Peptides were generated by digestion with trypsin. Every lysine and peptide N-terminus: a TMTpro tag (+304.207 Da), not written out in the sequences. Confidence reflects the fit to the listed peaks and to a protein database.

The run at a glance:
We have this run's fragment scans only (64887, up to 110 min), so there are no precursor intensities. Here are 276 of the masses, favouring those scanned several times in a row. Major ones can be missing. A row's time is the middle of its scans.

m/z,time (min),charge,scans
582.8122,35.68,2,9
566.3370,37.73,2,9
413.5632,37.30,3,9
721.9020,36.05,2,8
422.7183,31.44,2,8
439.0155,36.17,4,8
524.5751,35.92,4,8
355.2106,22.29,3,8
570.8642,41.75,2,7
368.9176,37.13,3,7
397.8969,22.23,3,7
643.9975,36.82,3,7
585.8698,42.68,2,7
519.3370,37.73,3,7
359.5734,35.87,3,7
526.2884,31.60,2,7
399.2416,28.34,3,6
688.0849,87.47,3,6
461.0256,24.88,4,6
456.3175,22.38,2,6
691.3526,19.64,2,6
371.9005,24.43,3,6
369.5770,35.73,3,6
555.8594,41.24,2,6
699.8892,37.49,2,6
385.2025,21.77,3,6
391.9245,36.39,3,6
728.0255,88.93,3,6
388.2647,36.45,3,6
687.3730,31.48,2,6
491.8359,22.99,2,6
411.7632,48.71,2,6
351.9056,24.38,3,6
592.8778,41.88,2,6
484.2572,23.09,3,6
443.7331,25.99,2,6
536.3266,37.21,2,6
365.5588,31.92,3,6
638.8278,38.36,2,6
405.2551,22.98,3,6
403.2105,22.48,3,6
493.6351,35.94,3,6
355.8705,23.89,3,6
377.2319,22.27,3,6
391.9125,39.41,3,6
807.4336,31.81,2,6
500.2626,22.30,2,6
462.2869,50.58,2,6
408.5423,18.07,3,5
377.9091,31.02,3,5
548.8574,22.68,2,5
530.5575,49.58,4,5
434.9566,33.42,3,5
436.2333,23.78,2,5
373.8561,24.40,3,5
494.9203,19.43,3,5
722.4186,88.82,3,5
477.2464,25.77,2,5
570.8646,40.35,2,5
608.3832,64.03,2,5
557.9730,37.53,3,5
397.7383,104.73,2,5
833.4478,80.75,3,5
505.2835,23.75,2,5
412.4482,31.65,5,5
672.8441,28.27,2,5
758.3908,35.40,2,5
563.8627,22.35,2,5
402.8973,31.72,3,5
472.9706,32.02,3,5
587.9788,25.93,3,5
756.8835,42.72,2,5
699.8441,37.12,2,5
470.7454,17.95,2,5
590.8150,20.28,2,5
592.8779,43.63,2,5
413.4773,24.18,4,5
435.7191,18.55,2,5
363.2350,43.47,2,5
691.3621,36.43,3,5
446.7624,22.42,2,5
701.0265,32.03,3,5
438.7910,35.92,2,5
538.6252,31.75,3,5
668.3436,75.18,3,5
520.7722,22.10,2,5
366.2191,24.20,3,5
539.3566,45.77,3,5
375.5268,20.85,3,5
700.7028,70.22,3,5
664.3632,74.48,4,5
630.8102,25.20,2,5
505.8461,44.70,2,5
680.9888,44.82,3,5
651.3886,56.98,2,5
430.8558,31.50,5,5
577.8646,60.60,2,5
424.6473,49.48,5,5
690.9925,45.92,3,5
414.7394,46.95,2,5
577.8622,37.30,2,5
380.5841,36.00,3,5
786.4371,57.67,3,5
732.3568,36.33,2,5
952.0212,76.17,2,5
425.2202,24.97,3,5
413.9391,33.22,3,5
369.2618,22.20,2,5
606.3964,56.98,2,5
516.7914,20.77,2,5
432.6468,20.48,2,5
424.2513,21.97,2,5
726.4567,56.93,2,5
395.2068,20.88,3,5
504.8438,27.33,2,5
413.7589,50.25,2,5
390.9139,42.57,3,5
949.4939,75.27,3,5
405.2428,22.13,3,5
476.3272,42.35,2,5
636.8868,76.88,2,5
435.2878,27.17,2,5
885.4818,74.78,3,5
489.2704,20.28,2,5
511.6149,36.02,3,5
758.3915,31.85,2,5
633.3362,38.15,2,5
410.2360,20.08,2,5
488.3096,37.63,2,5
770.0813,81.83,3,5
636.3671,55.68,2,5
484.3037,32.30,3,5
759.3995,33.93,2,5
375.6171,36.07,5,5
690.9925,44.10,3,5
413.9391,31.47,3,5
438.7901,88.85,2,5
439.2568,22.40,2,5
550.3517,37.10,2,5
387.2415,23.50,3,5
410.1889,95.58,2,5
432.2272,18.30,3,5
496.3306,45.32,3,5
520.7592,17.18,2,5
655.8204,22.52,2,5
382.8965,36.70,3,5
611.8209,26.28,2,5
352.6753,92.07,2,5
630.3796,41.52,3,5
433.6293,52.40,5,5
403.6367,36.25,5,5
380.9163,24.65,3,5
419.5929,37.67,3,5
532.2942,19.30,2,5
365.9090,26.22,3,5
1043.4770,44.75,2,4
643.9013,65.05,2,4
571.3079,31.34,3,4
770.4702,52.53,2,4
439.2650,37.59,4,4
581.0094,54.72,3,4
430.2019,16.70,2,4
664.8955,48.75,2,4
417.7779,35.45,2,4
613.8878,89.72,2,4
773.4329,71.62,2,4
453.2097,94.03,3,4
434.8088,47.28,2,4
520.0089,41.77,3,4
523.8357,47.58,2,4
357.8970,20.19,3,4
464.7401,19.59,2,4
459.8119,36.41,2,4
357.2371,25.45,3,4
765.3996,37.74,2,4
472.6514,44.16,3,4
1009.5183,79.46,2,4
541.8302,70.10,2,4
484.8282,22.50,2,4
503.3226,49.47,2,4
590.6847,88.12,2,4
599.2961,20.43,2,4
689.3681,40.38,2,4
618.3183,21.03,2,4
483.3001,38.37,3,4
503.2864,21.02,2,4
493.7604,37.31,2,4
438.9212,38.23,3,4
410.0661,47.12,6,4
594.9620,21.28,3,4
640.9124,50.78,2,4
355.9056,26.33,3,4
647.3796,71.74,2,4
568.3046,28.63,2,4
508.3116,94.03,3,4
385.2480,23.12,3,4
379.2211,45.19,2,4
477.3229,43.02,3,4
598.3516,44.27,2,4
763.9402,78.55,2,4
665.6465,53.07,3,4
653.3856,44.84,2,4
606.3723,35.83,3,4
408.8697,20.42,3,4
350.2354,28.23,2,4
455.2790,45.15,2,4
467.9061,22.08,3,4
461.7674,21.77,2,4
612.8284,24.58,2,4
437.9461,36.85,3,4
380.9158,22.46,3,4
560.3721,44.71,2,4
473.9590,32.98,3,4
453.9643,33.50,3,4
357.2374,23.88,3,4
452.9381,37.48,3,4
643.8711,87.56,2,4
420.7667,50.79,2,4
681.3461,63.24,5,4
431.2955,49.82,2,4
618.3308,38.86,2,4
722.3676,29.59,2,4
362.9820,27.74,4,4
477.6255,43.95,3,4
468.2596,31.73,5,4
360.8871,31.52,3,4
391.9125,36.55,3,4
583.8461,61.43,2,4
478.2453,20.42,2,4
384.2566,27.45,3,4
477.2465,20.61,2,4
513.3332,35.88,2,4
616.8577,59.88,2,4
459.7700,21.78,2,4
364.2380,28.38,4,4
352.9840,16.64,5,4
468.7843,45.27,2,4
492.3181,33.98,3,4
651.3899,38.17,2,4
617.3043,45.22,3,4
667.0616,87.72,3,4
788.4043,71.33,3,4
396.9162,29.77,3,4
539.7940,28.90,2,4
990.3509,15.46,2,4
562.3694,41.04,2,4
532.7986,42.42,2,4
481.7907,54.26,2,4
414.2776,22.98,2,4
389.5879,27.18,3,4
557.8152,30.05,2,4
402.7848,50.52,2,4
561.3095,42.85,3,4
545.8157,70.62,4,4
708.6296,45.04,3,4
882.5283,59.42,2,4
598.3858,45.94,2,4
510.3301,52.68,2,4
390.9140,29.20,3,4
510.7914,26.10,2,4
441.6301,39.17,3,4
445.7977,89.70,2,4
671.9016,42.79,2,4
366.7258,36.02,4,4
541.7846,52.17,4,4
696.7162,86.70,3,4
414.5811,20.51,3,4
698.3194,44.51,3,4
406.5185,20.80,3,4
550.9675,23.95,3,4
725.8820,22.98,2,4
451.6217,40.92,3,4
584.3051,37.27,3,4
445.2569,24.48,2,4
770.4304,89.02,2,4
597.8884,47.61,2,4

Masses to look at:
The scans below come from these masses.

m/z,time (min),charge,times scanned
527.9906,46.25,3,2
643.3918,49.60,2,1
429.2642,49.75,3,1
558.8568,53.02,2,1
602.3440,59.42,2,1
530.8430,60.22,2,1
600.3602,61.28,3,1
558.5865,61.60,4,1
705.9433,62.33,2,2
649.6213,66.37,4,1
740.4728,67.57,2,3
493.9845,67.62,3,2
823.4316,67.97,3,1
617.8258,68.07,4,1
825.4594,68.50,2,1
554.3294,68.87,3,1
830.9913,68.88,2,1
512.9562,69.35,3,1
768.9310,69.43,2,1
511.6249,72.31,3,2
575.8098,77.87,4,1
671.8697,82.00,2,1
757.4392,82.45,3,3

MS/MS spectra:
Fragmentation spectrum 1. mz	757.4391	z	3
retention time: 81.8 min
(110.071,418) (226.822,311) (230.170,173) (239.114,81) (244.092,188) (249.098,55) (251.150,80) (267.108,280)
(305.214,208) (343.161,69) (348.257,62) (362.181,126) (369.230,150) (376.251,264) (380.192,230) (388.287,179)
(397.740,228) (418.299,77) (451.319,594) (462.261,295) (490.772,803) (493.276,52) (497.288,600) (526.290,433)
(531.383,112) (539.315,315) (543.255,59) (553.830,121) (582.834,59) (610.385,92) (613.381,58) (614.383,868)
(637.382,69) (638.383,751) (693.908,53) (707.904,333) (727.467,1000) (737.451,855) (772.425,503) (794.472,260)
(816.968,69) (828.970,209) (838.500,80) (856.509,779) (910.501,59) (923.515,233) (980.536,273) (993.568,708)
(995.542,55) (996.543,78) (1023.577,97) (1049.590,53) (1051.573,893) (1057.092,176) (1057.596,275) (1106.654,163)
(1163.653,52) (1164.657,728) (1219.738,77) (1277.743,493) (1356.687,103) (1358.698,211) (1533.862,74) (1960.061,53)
Leading candidate: AYVVGEGALIHELYK
Confidence: high
Peak assignments:
mz,ion
110.071,immonium H
239.114,HE-CO internal
244.092,GEG internal
249.098,HE-H2O internal
251.150,IH internal
267.108,HE internal
305.214,tag ion
343.161,VGEG internal
348.257,a1
362.181,IHE-H2O internal
376.251,b1
380.192,IHE internal
451.319,y1
493.276,LIHE internal
497.288,y5++
539.315,b2
543.255,HELY internal
553.830,y6++
610.385,a3
614.383,y2
637.382,y8-NH3++
638.383,b3
707.904,b11++
727.467,y3
737.451,b4
772.425,b12++
794.472,b5
816.968,y12++
828.970,b13++
838.500,y4-H2O
856.509,y4
910.501,b14++
923.515,b6
980.536,b7
993.568,y5
1023.577,a8
1051.573,b8
1106.654,y6
1164.657,b9
1219.738,y7
1277.743,b10
1533.862,y11

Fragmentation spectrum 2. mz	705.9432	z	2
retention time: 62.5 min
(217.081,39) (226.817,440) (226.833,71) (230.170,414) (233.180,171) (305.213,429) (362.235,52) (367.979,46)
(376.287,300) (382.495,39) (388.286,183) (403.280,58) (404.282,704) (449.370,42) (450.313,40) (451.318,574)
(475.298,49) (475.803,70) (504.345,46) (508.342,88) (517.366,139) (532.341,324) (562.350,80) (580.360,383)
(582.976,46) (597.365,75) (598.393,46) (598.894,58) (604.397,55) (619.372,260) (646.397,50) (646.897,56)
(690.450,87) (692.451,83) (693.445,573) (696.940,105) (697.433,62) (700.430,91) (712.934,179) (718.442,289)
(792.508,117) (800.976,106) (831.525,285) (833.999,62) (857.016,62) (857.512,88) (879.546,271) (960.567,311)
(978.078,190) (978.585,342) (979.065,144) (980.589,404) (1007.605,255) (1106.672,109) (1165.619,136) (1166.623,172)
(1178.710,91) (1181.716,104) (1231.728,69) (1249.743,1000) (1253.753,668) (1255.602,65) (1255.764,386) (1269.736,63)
Leading candidate: VQSVLEK
Confidence: high
Peak assignments:
mz,ion
305.213,tag ion
376.287,a1
404.282,b1
451.318,y1
504.345,a2
532.341,b2
562.350,y2-H2O
580.360,y2
619.372,b3
690.450,a4
693.445,y3
696.940,parent-H2O++
697.433,parent-NH3++
700.430,b4-H2O
718.442,b4
792.508,y4
831.525,b5
879.546,y5
960.567,b6
1007.605,y6

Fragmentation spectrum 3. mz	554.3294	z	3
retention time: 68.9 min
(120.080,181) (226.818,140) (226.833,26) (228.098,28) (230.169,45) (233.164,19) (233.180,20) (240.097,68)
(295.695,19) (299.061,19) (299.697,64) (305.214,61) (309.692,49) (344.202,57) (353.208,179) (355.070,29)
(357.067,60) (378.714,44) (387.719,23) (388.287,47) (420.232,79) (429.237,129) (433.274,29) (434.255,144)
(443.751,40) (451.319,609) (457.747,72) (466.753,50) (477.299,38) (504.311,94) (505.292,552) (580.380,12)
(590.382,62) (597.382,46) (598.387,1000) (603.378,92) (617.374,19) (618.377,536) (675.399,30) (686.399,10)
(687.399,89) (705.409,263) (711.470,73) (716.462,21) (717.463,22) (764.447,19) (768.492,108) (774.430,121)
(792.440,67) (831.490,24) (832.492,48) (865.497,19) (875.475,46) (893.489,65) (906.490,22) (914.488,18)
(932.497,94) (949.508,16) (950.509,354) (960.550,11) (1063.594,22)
Leading candidate: EAISSTGIFK
Confidence: high
Peak assignments:
mz,ion
120.080,immonium F
299.697,y2++
305.214,tag ion
434.255,b1
451.319,y1
477.299,a2
505.292,b2
580.380,y2-H2O
590.382,a3
598.387,y2
618.377,b3
687.399,b4-H2O
705.409,b4
711.470,y3
764.447,a5
768.492,y4
774.430,b5-H2O
792.440,b5
865.497,a6
875.475,b6-H2O
893.489,b6
932.497,b7-H2O
950.509,b7
1063.594,b8

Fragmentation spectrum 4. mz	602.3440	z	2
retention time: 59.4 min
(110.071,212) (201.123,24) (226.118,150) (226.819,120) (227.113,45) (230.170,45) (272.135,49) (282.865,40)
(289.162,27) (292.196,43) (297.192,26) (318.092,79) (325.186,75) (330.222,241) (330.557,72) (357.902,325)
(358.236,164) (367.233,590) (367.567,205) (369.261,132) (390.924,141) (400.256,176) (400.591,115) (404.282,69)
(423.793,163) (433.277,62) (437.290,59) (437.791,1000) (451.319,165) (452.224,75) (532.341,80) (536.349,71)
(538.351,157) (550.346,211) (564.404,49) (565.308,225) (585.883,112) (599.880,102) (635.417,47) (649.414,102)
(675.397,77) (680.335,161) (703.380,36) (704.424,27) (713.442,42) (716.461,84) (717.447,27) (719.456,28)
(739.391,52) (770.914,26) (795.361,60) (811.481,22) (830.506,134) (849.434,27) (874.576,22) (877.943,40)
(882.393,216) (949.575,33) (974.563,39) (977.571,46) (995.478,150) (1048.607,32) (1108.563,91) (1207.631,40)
Leading candidate: VQAINFAH
Confidence: fairly high
Peak assignments:
mz,ion
110.071,immonium H
227.113,y2
404.282,b1
532.341,b2
716.461,b4
830.506,b5
949.575,a6
977.571,b6
1048.607,b7
Apparently also in the isolation window: KHPQVVIISDDIYNR/4 at m/z 602.10, with y2 289.162, y3 452.224, y4 565.308, y5 680.335, y6 795.361, b2 874.576, y7 882.393, y8 995.478, y9 1108.563, y10 1207.631

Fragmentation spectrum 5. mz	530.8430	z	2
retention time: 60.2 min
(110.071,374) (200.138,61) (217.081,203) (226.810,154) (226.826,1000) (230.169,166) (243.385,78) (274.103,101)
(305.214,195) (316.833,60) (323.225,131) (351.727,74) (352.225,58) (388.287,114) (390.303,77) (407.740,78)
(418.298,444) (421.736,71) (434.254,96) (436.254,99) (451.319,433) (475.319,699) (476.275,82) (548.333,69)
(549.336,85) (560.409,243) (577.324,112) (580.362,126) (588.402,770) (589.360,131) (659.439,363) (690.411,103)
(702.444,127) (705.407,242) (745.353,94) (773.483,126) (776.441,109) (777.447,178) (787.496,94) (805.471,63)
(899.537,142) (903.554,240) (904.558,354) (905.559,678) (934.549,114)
Leading candidate: unassigned

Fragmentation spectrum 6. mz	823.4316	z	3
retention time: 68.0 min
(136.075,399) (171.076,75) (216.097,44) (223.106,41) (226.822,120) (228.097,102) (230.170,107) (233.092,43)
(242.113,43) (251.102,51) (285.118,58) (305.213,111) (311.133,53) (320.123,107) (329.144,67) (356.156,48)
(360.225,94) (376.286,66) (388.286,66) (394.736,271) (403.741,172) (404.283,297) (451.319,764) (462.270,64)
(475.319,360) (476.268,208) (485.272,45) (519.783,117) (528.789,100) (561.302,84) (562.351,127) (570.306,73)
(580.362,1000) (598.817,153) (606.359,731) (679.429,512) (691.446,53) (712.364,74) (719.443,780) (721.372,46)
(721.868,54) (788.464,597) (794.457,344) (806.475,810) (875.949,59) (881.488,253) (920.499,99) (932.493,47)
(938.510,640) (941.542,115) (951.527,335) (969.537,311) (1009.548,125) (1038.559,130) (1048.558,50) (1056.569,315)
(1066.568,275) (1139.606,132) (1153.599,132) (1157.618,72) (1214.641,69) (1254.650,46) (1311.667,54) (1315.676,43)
Leading candidate: VAMLSYSTGTSGAGSDVEK
Confidence: high
Peak assignments:
mz,ion
136.075,immonium Y
216.097,SGA internal
223.106,SY-CO internal
233.092,SY-H2O internal
251.102,SY internal
305.213,tag ion
376.286,a1
404.283,b1
451.319,y1
475.319,b2
562.351,y2-H2O
580.362,y2
606.359,b3
679.429,y3
691.446,a4
719.443,b4
788.464,b5-H2O
794.457,y4
806.475,b5
881.488,y5
920.499,y6-H2O
938.510,y6
941.542,a6
951.527,b6-H2O
969.537,b6
1009.548,y7
1038.559,b7-H2O
1048.558,y8-H2O
1056.569,b7
1066.568,y8
1139.606,b8-H2O
1153.599,y9
1157.618,b8
1214.641,b9
1254.650,y10
1311.667,y11
1315.676,b10

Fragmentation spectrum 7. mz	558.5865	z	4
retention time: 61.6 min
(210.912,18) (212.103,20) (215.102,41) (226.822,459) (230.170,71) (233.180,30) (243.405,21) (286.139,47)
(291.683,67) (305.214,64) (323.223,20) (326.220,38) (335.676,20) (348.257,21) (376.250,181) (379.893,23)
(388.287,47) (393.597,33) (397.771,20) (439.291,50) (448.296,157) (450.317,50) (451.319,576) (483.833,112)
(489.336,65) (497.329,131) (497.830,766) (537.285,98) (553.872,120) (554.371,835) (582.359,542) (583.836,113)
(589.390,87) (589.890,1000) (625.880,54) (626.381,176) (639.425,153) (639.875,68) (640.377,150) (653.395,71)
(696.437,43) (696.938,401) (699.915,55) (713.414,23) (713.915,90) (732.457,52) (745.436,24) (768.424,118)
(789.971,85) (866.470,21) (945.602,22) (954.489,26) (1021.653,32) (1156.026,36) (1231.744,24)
Leading candidate: KGTVIAVDAN[Deamidated]AMK
Confidence: high
Peak assignments:
mz,ion
215.102,VD internal
286.139,AVD internal
291.683,y2++
305.214,tag ion
397.771,b2++
439.291,b3-H2O++
448.296,b3++
451.319,y1
497.830,b4++
554.371,b5++
582.359,y2
589.890,b6++
639.425,b7++
653.395,y3
696.938,b8++
732.457,b9++
768.424,y4
789.971,b10++
954.489,y6

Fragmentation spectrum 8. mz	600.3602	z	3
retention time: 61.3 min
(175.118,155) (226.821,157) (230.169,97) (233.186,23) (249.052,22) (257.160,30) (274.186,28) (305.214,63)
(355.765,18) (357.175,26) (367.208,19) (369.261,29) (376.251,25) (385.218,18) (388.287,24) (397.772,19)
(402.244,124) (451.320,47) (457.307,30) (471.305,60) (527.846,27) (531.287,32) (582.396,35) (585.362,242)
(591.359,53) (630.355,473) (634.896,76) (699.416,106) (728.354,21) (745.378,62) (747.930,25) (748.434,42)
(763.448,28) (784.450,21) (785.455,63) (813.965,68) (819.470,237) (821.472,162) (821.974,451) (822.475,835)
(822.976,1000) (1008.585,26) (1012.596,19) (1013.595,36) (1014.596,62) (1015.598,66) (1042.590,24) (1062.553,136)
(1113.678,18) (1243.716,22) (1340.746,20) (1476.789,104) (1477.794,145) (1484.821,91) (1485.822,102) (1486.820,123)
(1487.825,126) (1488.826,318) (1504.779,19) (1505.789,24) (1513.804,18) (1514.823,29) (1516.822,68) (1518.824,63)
Leading candidate: KGFIDVEQVR
Confidence: high
Peak assignments:
mz,ion
175.118,y1
257.160,y2-NH3
274.186,y2
305.214,tag ion
357.175,VEQ internal
369.261,b1++
385.218,y3-NH3
397.772,b2++
402.244,y3
471.305,b3++
527.846,b4++
531.287,y4
585.362,b5++
630.355,y5
634.896,b6++
699.416,b7++
728.354,y6-NH3
745.378,y6
763.448,b8++
1062.553,y9

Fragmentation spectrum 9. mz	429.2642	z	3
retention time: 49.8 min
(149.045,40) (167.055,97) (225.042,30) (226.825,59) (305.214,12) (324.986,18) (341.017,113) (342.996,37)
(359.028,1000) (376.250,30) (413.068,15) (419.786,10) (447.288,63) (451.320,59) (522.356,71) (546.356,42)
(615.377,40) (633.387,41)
Leading candidate: AAVSMAK
Confidence: high
Peak assignments:
mz,ion
305.214,tag ion
376.250,b1
447.288,b2
451.320,y1
522.356,y2
546.356,b3
615.377,b4-H2O
633.387,b4

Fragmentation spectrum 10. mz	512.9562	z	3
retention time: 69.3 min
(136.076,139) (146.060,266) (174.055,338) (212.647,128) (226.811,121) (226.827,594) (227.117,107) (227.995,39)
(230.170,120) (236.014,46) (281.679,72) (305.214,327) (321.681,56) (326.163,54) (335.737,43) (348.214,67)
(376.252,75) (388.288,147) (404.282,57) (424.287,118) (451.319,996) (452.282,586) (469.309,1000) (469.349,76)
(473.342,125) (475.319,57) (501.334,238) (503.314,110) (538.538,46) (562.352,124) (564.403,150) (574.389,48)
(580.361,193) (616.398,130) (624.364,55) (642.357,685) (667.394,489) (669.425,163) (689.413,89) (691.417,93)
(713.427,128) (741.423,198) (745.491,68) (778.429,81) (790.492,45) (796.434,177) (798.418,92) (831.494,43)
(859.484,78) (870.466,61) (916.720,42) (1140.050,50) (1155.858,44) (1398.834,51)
Leading candidate: FW[Trp->Kynurenin]VESEK
Confidence: fairly high
Peak assignments:
mz,ion
281.679,y2-H2O++
305.214,tag ion
424.287,a1
451.319,y1
452.282,b1
562.352,y2-H2O
580.361,y2
642.357,b2
667.394,y3
713.427,a3
741.423,b3
778.429,y4-H2O
796.434,y4
870.466,b4

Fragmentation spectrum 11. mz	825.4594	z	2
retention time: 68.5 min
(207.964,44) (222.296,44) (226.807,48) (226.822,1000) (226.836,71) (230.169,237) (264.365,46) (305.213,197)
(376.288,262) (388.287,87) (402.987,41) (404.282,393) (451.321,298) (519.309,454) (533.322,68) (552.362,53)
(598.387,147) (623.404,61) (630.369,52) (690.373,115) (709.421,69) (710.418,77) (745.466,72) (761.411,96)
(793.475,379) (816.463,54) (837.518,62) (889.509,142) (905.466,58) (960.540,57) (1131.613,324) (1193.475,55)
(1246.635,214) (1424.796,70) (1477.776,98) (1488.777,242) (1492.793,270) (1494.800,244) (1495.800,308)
Leading candidate: VN[Deamidated]GNAGSFFK
Confidence: high
Peak assignments:
mz,ion
305.213,tag ion
376.288,a1
404.282,b1
451.321,y1
519.309,b2
598.387,y2
690.373,b4
761.411,b5
889.509,y5
905.466,b7
960.540,y6
1131.613,y8
1246.635,y9

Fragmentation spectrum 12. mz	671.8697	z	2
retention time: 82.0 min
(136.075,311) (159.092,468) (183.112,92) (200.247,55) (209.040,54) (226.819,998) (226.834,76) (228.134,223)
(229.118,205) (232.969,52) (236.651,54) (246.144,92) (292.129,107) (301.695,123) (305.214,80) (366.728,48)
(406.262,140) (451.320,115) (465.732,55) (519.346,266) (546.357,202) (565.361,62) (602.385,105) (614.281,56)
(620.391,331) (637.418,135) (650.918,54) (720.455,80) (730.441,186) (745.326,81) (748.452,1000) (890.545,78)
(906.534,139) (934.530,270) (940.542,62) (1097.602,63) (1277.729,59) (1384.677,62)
Leading candidate: TLTQWYQV
Confidence: high
Peak assignments:
mz,ion
136.075,immonium Y
159.092,immonium W
228.134,y2-H2O
229.118,y2-NH3
246.144,y2
292.129,YQ internal
305.214,tag ion
406.262,b1
519.346,b2
602.385,b3-H2O
620.391,b3
720.455,a4
730.441,b4-H2O
748.452,b4
906.534,a5
934.530,b5
1097.602,b6

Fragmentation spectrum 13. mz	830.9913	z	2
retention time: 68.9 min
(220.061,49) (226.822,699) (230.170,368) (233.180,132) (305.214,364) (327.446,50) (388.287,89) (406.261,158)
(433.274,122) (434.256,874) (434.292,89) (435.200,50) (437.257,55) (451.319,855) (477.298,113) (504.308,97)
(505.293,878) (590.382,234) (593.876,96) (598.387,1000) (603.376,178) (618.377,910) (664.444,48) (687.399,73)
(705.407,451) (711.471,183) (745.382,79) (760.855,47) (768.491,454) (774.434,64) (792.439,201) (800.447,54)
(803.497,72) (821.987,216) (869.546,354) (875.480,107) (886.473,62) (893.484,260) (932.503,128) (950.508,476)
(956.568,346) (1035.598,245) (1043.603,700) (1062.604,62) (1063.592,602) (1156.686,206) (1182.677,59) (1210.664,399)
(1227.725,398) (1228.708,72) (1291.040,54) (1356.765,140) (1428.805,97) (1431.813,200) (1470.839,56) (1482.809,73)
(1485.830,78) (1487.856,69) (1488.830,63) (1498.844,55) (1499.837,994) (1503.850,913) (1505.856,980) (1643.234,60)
The same neutral mass as scan 3, in a different charge state and at about the same time. The peaks in common include scan 3's b5, b6, b7, b8, y1, y2, y3 and y4.
Leading candidate: EAISSTGIFK
Confidence: high
Peak assignments:
mz,ion
305.214,tag ion
406.261,a1
434.256,b1
434.292,y1-NH3
451.319,y1
477.298,a2
505.293,b2
590.382,a3
598.387,y2
618.377,b3
687.399,b4-H2O
705.407,b4
711.471,y3
768.491,y4
774.434,b5-H2O
792.439,b5
821.987,parent-H2O++
869.546,y5
875.480,b6-H2O
893.484,b6
932.503,b7-H2O
950.508,b7
956.568,y6
1035.598,a8
1043.603,y7
1063.592,b8
1156.686,y8
1210.664,b9
1227.725,y9

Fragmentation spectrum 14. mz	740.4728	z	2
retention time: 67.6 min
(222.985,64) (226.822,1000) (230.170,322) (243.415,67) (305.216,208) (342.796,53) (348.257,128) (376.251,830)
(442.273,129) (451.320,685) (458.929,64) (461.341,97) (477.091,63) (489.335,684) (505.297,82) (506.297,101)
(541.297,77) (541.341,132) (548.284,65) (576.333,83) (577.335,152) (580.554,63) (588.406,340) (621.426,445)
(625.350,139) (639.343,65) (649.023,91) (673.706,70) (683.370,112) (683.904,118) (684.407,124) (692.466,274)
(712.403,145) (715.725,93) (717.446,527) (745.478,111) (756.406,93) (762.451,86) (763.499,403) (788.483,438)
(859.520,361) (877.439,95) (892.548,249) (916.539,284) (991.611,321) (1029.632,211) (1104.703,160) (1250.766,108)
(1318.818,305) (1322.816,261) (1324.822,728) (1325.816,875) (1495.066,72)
Leading candidate: AIVEAAGLK
Confidence: high
Peak assignments:
mz,ion
305.216,tag ion
348.257,a1
376.251,b1
451.320,y1
461.341,a2
489.335,b2
588.406,b3
621.426,y3
692.466,y4
717.446,b4
763.499,y5
788.483,b5
859.520,b6
892.548,y6
916.539,b7
991.611,y7
1029.632,b8
1104.703,y8

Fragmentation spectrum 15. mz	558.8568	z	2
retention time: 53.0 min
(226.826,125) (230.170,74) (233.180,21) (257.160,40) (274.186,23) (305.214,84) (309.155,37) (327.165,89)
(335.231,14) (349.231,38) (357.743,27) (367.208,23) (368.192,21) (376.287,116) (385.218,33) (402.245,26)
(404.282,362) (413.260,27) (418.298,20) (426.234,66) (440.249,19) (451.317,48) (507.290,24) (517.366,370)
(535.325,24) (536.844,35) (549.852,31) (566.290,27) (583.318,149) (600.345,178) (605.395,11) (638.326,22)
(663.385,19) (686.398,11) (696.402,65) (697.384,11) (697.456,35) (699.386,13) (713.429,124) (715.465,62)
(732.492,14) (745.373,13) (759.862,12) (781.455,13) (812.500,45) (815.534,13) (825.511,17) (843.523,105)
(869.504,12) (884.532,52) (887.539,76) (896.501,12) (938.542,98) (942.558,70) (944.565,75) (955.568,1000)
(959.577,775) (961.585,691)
Leading candidate: VLPTQVR
Confidence: fairly high
Peak assignments:
mz,ion
257.160,y2-NH3
274.186,y2
305.214,tag ion
309.155,PTQ-H2O internal
327.165,PTQ internal
376.287,a1
385.218,y3-NH3
402.245,y3
404.282,b1
426.234,PTQV internal
440.249,LPTQ internal
517.366,b2
549.852,parent-H2O++
583.318,y5-NH3
600.345,y5
696.402,y6-NH3
697.456,b4-H2O
713.429,y6
715.465,b4
815.534,a5
825.511,b5-H2O
843.523,b5

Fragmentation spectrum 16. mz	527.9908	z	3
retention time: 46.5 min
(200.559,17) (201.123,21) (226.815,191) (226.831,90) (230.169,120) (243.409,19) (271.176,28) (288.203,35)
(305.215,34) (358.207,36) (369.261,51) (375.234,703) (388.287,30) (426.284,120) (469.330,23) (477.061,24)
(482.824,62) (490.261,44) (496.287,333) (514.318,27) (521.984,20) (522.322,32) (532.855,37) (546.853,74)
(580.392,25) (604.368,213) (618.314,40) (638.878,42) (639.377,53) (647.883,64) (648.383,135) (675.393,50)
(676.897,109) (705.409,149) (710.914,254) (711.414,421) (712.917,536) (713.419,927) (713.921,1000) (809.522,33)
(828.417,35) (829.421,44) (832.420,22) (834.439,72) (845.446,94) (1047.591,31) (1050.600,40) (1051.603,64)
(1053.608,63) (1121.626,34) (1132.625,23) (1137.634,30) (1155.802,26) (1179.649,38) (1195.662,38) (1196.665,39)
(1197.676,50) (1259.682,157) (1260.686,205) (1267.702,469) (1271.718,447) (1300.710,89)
Leading candidate: KNLQDSLR
Confidence: high
Peak assignments:
mz,ion
271.176,y2-NH3
288.203,y2
305.215,tag ion
358.207,y3-NH3
369.261,b1++
375.234,y3
426.284,b2++
482.824,b3++
490.261,y4
521.984,parent-H2O+++
522.322,parent-H2O+++ iso1
546.853,b4++
604.368,b5++
618.314,y5
638.878,b6-H2O++
639.377,b6-H2O++ iso1
647.883,b6++
828.417,y7-NH3
845.446,y7

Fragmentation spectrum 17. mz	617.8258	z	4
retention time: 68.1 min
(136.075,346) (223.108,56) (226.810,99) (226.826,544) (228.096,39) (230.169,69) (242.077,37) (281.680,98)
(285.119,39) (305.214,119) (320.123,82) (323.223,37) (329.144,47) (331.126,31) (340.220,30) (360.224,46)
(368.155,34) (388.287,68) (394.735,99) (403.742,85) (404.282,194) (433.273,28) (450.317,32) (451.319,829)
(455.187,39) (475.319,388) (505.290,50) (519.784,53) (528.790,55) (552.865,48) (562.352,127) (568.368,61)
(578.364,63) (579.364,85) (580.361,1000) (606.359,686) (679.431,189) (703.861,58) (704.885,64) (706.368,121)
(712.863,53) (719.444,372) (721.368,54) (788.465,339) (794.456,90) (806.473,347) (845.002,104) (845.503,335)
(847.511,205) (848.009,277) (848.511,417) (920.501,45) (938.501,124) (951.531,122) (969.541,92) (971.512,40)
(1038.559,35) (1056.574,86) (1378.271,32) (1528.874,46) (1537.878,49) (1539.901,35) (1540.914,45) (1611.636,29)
Same neutral mass as scan 6, at another charge and at about the same time. Recurring here: that scan's b5, b6, b7, y1, y2, y3, y4 and y6.
Leading candidate: VAMLSYSTGTSGAGSDVEK
Confidence: high
Peak assignments:
mz,ion
136.075,immonium Y
281.680,y2-H2O++
305.214,tag ion
331.126,AGSD internal
340.220,y3++
404.282,b1
451.319,y1
475.319,b2
562.352,y2-H2O
578.364,a3
580.361,y2
606.359,b3
679.431,y3
719.444,b4
788.465,b5-H2O
794.456,y4
806.473,b5
920.501,y6-H2O
938.501,y6
951.531,b6-H2O
969.541,b6
1038.559,b7-H2O
1056.574,b7

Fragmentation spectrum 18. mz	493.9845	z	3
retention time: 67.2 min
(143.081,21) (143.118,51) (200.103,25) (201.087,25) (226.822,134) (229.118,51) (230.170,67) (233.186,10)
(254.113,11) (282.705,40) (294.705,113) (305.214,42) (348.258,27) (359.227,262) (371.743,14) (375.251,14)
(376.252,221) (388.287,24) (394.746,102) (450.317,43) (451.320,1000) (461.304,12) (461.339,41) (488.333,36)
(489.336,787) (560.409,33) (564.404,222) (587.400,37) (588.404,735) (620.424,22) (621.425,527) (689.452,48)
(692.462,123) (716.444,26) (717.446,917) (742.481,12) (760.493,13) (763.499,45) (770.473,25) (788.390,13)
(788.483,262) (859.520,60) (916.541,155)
The same neutral mass as scan 14, at another charge and at about the same time. Recurring here: that scan's b4, b5, b6, b7, y1, y3, y4 and y5.
Leading candidate: AIVEAAGLK
Confidence: high
Peak assignments:
mz,ion
143.081,AA internal
200.103,AAG internal
201.087,EA internal
229.118,VE internal
282.705,y2++
305.214,tag ion
348.258,a1
376.252,b1
451.320,y1
461.339,a2
489.336,b2
560.409,a3
564.404,y2
588.404,b3
621.425,y3
689.452,a4
692.462,y4
717.446,b4
760.493,a5
763.499,y5
770.473,b5-H2O
788.483,b5
859.520,b6
916.541,b7

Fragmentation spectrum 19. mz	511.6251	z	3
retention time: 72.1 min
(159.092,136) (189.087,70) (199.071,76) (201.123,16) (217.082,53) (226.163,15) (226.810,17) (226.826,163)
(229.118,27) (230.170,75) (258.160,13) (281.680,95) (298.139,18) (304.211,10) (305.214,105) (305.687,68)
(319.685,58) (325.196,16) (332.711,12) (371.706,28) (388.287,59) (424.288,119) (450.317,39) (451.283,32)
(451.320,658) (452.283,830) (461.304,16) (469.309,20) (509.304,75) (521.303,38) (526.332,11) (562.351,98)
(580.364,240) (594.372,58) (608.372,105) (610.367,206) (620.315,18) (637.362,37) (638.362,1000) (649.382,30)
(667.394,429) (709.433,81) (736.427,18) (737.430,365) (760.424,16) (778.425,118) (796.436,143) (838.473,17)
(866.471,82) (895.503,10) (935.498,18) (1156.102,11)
Against scan 10, the neutral mass is about 3.99 Da lighter. The peaks in common include that scan's b1, y1, y2, y3 and y4. Shifted by that mass: that scan's b2 to 638.362, b3 to 737.430, b4 to 866.471.
Leading candidate: FWVESEK
Confidence: high
Peak assignments:
mz,ion
159.092,immonium W
189.087,ES-CO internal
199.071,ES-H2O internal
201.123,VE-CO internal
217.082,ES internal
226.163,y1++
229.118,VE internal
281.680,y2-H2O++
305.214,tag ion
325.196,y3-H2O++
424.288,a1
451.320,y1
452.283,b1
562.351,y2-H2O
580.364,y2
610.367,a2
638.362,b2
649.382,y3-H2O
667.394,y3
709.433,a3
737.430,b3
778.425,y4-H2O
796.436,y4
838.473,a4
866.471,b4
895.503,y5
935.498,b5-H2O

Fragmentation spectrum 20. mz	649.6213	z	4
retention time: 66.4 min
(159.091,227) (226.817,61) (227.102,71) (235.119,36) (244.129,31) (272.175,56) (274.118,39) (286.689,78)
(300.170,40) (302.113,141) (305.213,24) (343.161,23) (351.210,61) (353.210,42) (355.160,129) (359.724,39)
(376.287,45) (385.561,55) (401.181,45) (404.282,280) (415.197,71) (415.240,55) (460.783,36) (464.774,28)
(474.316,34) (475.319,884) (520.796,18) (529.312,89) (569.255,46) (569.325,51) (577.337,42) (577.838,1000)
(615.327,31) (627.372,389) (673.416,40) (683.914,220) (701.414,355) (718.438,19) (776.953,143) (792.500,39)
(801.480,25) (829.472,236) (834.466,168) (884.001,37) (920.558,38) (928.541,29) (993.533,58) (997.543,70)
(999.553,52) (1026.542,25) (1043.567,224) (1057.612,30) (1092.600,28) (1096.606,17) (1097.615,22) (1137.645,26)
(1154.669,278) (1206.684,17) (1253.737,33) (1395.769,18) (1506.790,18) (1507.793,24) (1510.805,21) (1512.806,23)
Leading candidate: VAPEQVDWIVPHQANKR
Confidence: high
Peak assignments:
mz,ion
159.091,immonium W
227.102,PE internal
235.119,PH internal
272.175,WI-CO internal
274.118,DW-CO internal
300.170,WI internal
302.113,DW internal
305.213,tag ion
343.161,QVD internal
353.210,y6+++
355.160,PEQ internal
376.287,a1
385.561,y7+++
401.181,VDW internal
404.282,b1
415.197,DWI internal
460.783,y5++
475.319,b2
520.796,y6-NH3++
529.312,y6++
569.255,PEQVD internal
569.325,y7-NH3++
577.838,y7++
627.372,y8++
673.416,a4
683.914,y9++
701.414,b4
776.953,y10++
792.500,y4
801.480,a5
829.472,b5
834.466,y11++
884.001,y12++
920.558,y5
928.541,b6
1026.542,b7-NH3
1043.567,b7
1057.612,y6
1096.606,y16++
1137.645,y7-NH3
1154.669,y7
1253.737,y8

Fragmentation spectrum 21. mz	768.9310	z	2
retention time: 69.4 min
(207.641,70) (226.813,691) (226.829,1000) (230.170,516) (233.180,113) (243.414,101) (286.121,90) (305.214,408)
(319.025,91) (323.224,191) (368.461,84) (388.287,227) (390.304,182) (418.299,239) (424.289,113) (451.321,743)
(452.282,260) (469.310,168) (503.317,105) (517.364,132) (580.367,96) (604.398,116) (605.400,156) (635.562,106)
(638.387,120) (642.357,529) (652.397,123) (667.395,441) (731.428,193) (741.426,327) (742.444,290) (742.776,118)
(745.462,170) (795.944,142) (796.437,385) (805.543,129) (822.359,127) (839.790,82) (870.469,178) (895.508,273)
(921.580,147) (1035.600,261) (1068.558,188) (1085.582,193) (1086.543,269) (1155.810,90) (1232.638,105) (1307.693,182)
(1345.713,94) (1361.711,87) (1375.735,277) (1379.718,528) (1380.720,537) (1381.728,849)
The same neutral mass as scan 10, at another charge and at about the same time. The peaks in common include scan 10's b1, b2, b3, b4, y1, y2, y3 and y4.
Leading candidate: FW[Trp->Kynurenin]VESEK
Confidence: fairly high
Peak assignments:
mz,ion
305.214,tag ion
424.289,a1
451.321,y1
452.282,b1
580.367,y2
642.357,b2
667.395,y3
741.426,b3
796.437,y4
870.469,b4
895.508,y5
1068.558,y6-NH3
1085.582,y6
1086.543,b6

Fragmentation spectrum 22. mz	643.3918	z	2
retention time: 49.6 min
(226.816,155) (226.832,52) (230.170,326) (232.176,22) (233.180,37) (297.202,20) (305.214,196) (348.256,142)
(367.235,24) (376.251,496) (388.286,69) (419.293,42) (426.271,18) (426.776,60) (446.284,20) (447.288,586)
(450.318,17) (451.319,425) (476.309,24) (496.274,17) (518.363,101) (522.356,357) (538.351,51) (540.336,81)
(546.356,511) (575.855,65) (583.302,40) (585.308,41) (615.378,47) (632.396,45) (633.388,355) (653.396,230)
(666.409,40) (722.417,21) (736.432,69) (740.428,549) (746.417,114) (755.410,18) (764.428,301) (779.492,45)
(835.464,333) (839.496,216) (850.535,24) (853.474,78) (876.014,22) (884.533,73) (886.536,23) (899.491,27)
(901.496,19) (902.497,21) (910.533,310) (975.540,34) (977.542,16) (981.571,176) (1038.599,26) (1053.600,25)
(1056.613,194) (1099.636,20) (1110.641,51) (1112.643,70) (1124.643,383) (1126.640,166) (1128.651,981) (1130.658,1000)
The same neutral mass as scan 9, at another charge and at about the same time. Shared peaks include scan 9's b1, b2, b3, b4, y1 and y2.
Leading candidate: AAVSMAK
Confidence: high
Peak assignments:
mz,ion
305.214,tag ion
348.256,a1
376.251,b1
419.293,a2
447.288,b2
451.319,y1
518.363,a3
522.356,y2
546.356,b3
615.378,b4-H2O
633.388,b4
653.396,y3
722.417,y4-H2O
736.432,a5
740.428,y4
746.417,b5-H2O
764.428,b5
835.464,b6
839.496,y5
910.533,y6

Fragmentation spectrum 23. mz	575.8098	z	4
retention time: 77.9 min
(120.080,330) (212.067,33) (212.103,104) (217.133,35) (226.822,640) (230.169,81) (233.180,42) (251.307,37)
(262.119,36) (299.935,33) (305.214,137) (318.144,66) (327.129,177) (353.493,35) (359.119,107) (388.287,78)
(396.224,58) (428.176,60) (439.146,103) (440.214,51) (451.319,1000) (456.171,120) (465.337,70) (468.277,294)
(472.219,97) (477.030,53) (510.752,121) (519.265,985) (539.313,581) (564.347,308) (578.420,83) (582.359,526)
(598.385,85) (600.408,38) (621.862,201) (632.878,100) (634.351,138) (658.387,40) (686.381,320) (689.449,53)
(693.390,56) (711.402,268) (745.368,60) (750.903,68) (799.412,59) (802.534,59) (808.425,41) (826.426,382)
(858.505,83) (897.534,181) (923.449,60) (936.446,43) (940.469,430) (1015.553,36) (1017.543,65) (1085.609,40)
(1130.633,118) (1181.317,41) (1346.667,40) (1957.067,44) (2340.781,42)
Leading candidate: YAFNEEDLRPYFK
Confidence: high
Peak assignments:
mz,ion
120.080,immonium F
305.214,tag ion
451.319,y1
468.277,b1
539.313,b2
564.347,y6++
598.385,y2
621.862,y7++
658.387,a3
686.381,b3
750.903,y9++
799.412,y10-NH3++
858.505,y4

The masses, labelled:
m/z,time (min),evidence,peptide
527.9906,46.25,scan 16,KNLQDSLR
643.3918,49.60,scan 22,AAVSMAK
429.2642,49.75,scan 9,AAVSMAK
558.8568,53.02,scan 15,VLPTQVR
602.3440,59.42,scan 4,VQAINFAH
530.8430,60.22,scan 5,unknown
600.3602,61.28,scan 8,KGFIDVEQVR
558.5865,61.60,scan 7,KGTVIAVDAN[Deamidated]AMK
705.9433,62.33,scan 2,VQSVLEK
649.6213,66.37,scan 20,VAPEQVDWIVPHQANKR
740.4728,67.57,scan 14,AIVEAAGLK
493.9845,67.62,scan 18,AIVEAAGLK
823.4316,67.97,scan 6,VAMLSYSTGTSGAGSDVEK
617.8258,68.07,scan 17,VAMLSYSTGTSGAGSDVEK
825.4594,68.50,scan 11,VN[Deamidated]GNAGSFFK
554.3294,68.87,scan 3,EAISSTGIFK
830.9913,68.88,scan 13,EAISSTGIFK
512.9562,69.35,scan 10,FW[Trp->Kynurenin]VESEK
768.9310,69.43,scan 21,FW[Trp->Kynurenin]VESEK
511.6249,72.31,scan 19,FWVESEK
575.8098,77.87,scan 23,YAFNEEDLRPYFK
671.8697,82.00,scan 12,TLTQWYQV
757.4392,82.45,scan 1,AYVVGEGALIHELYK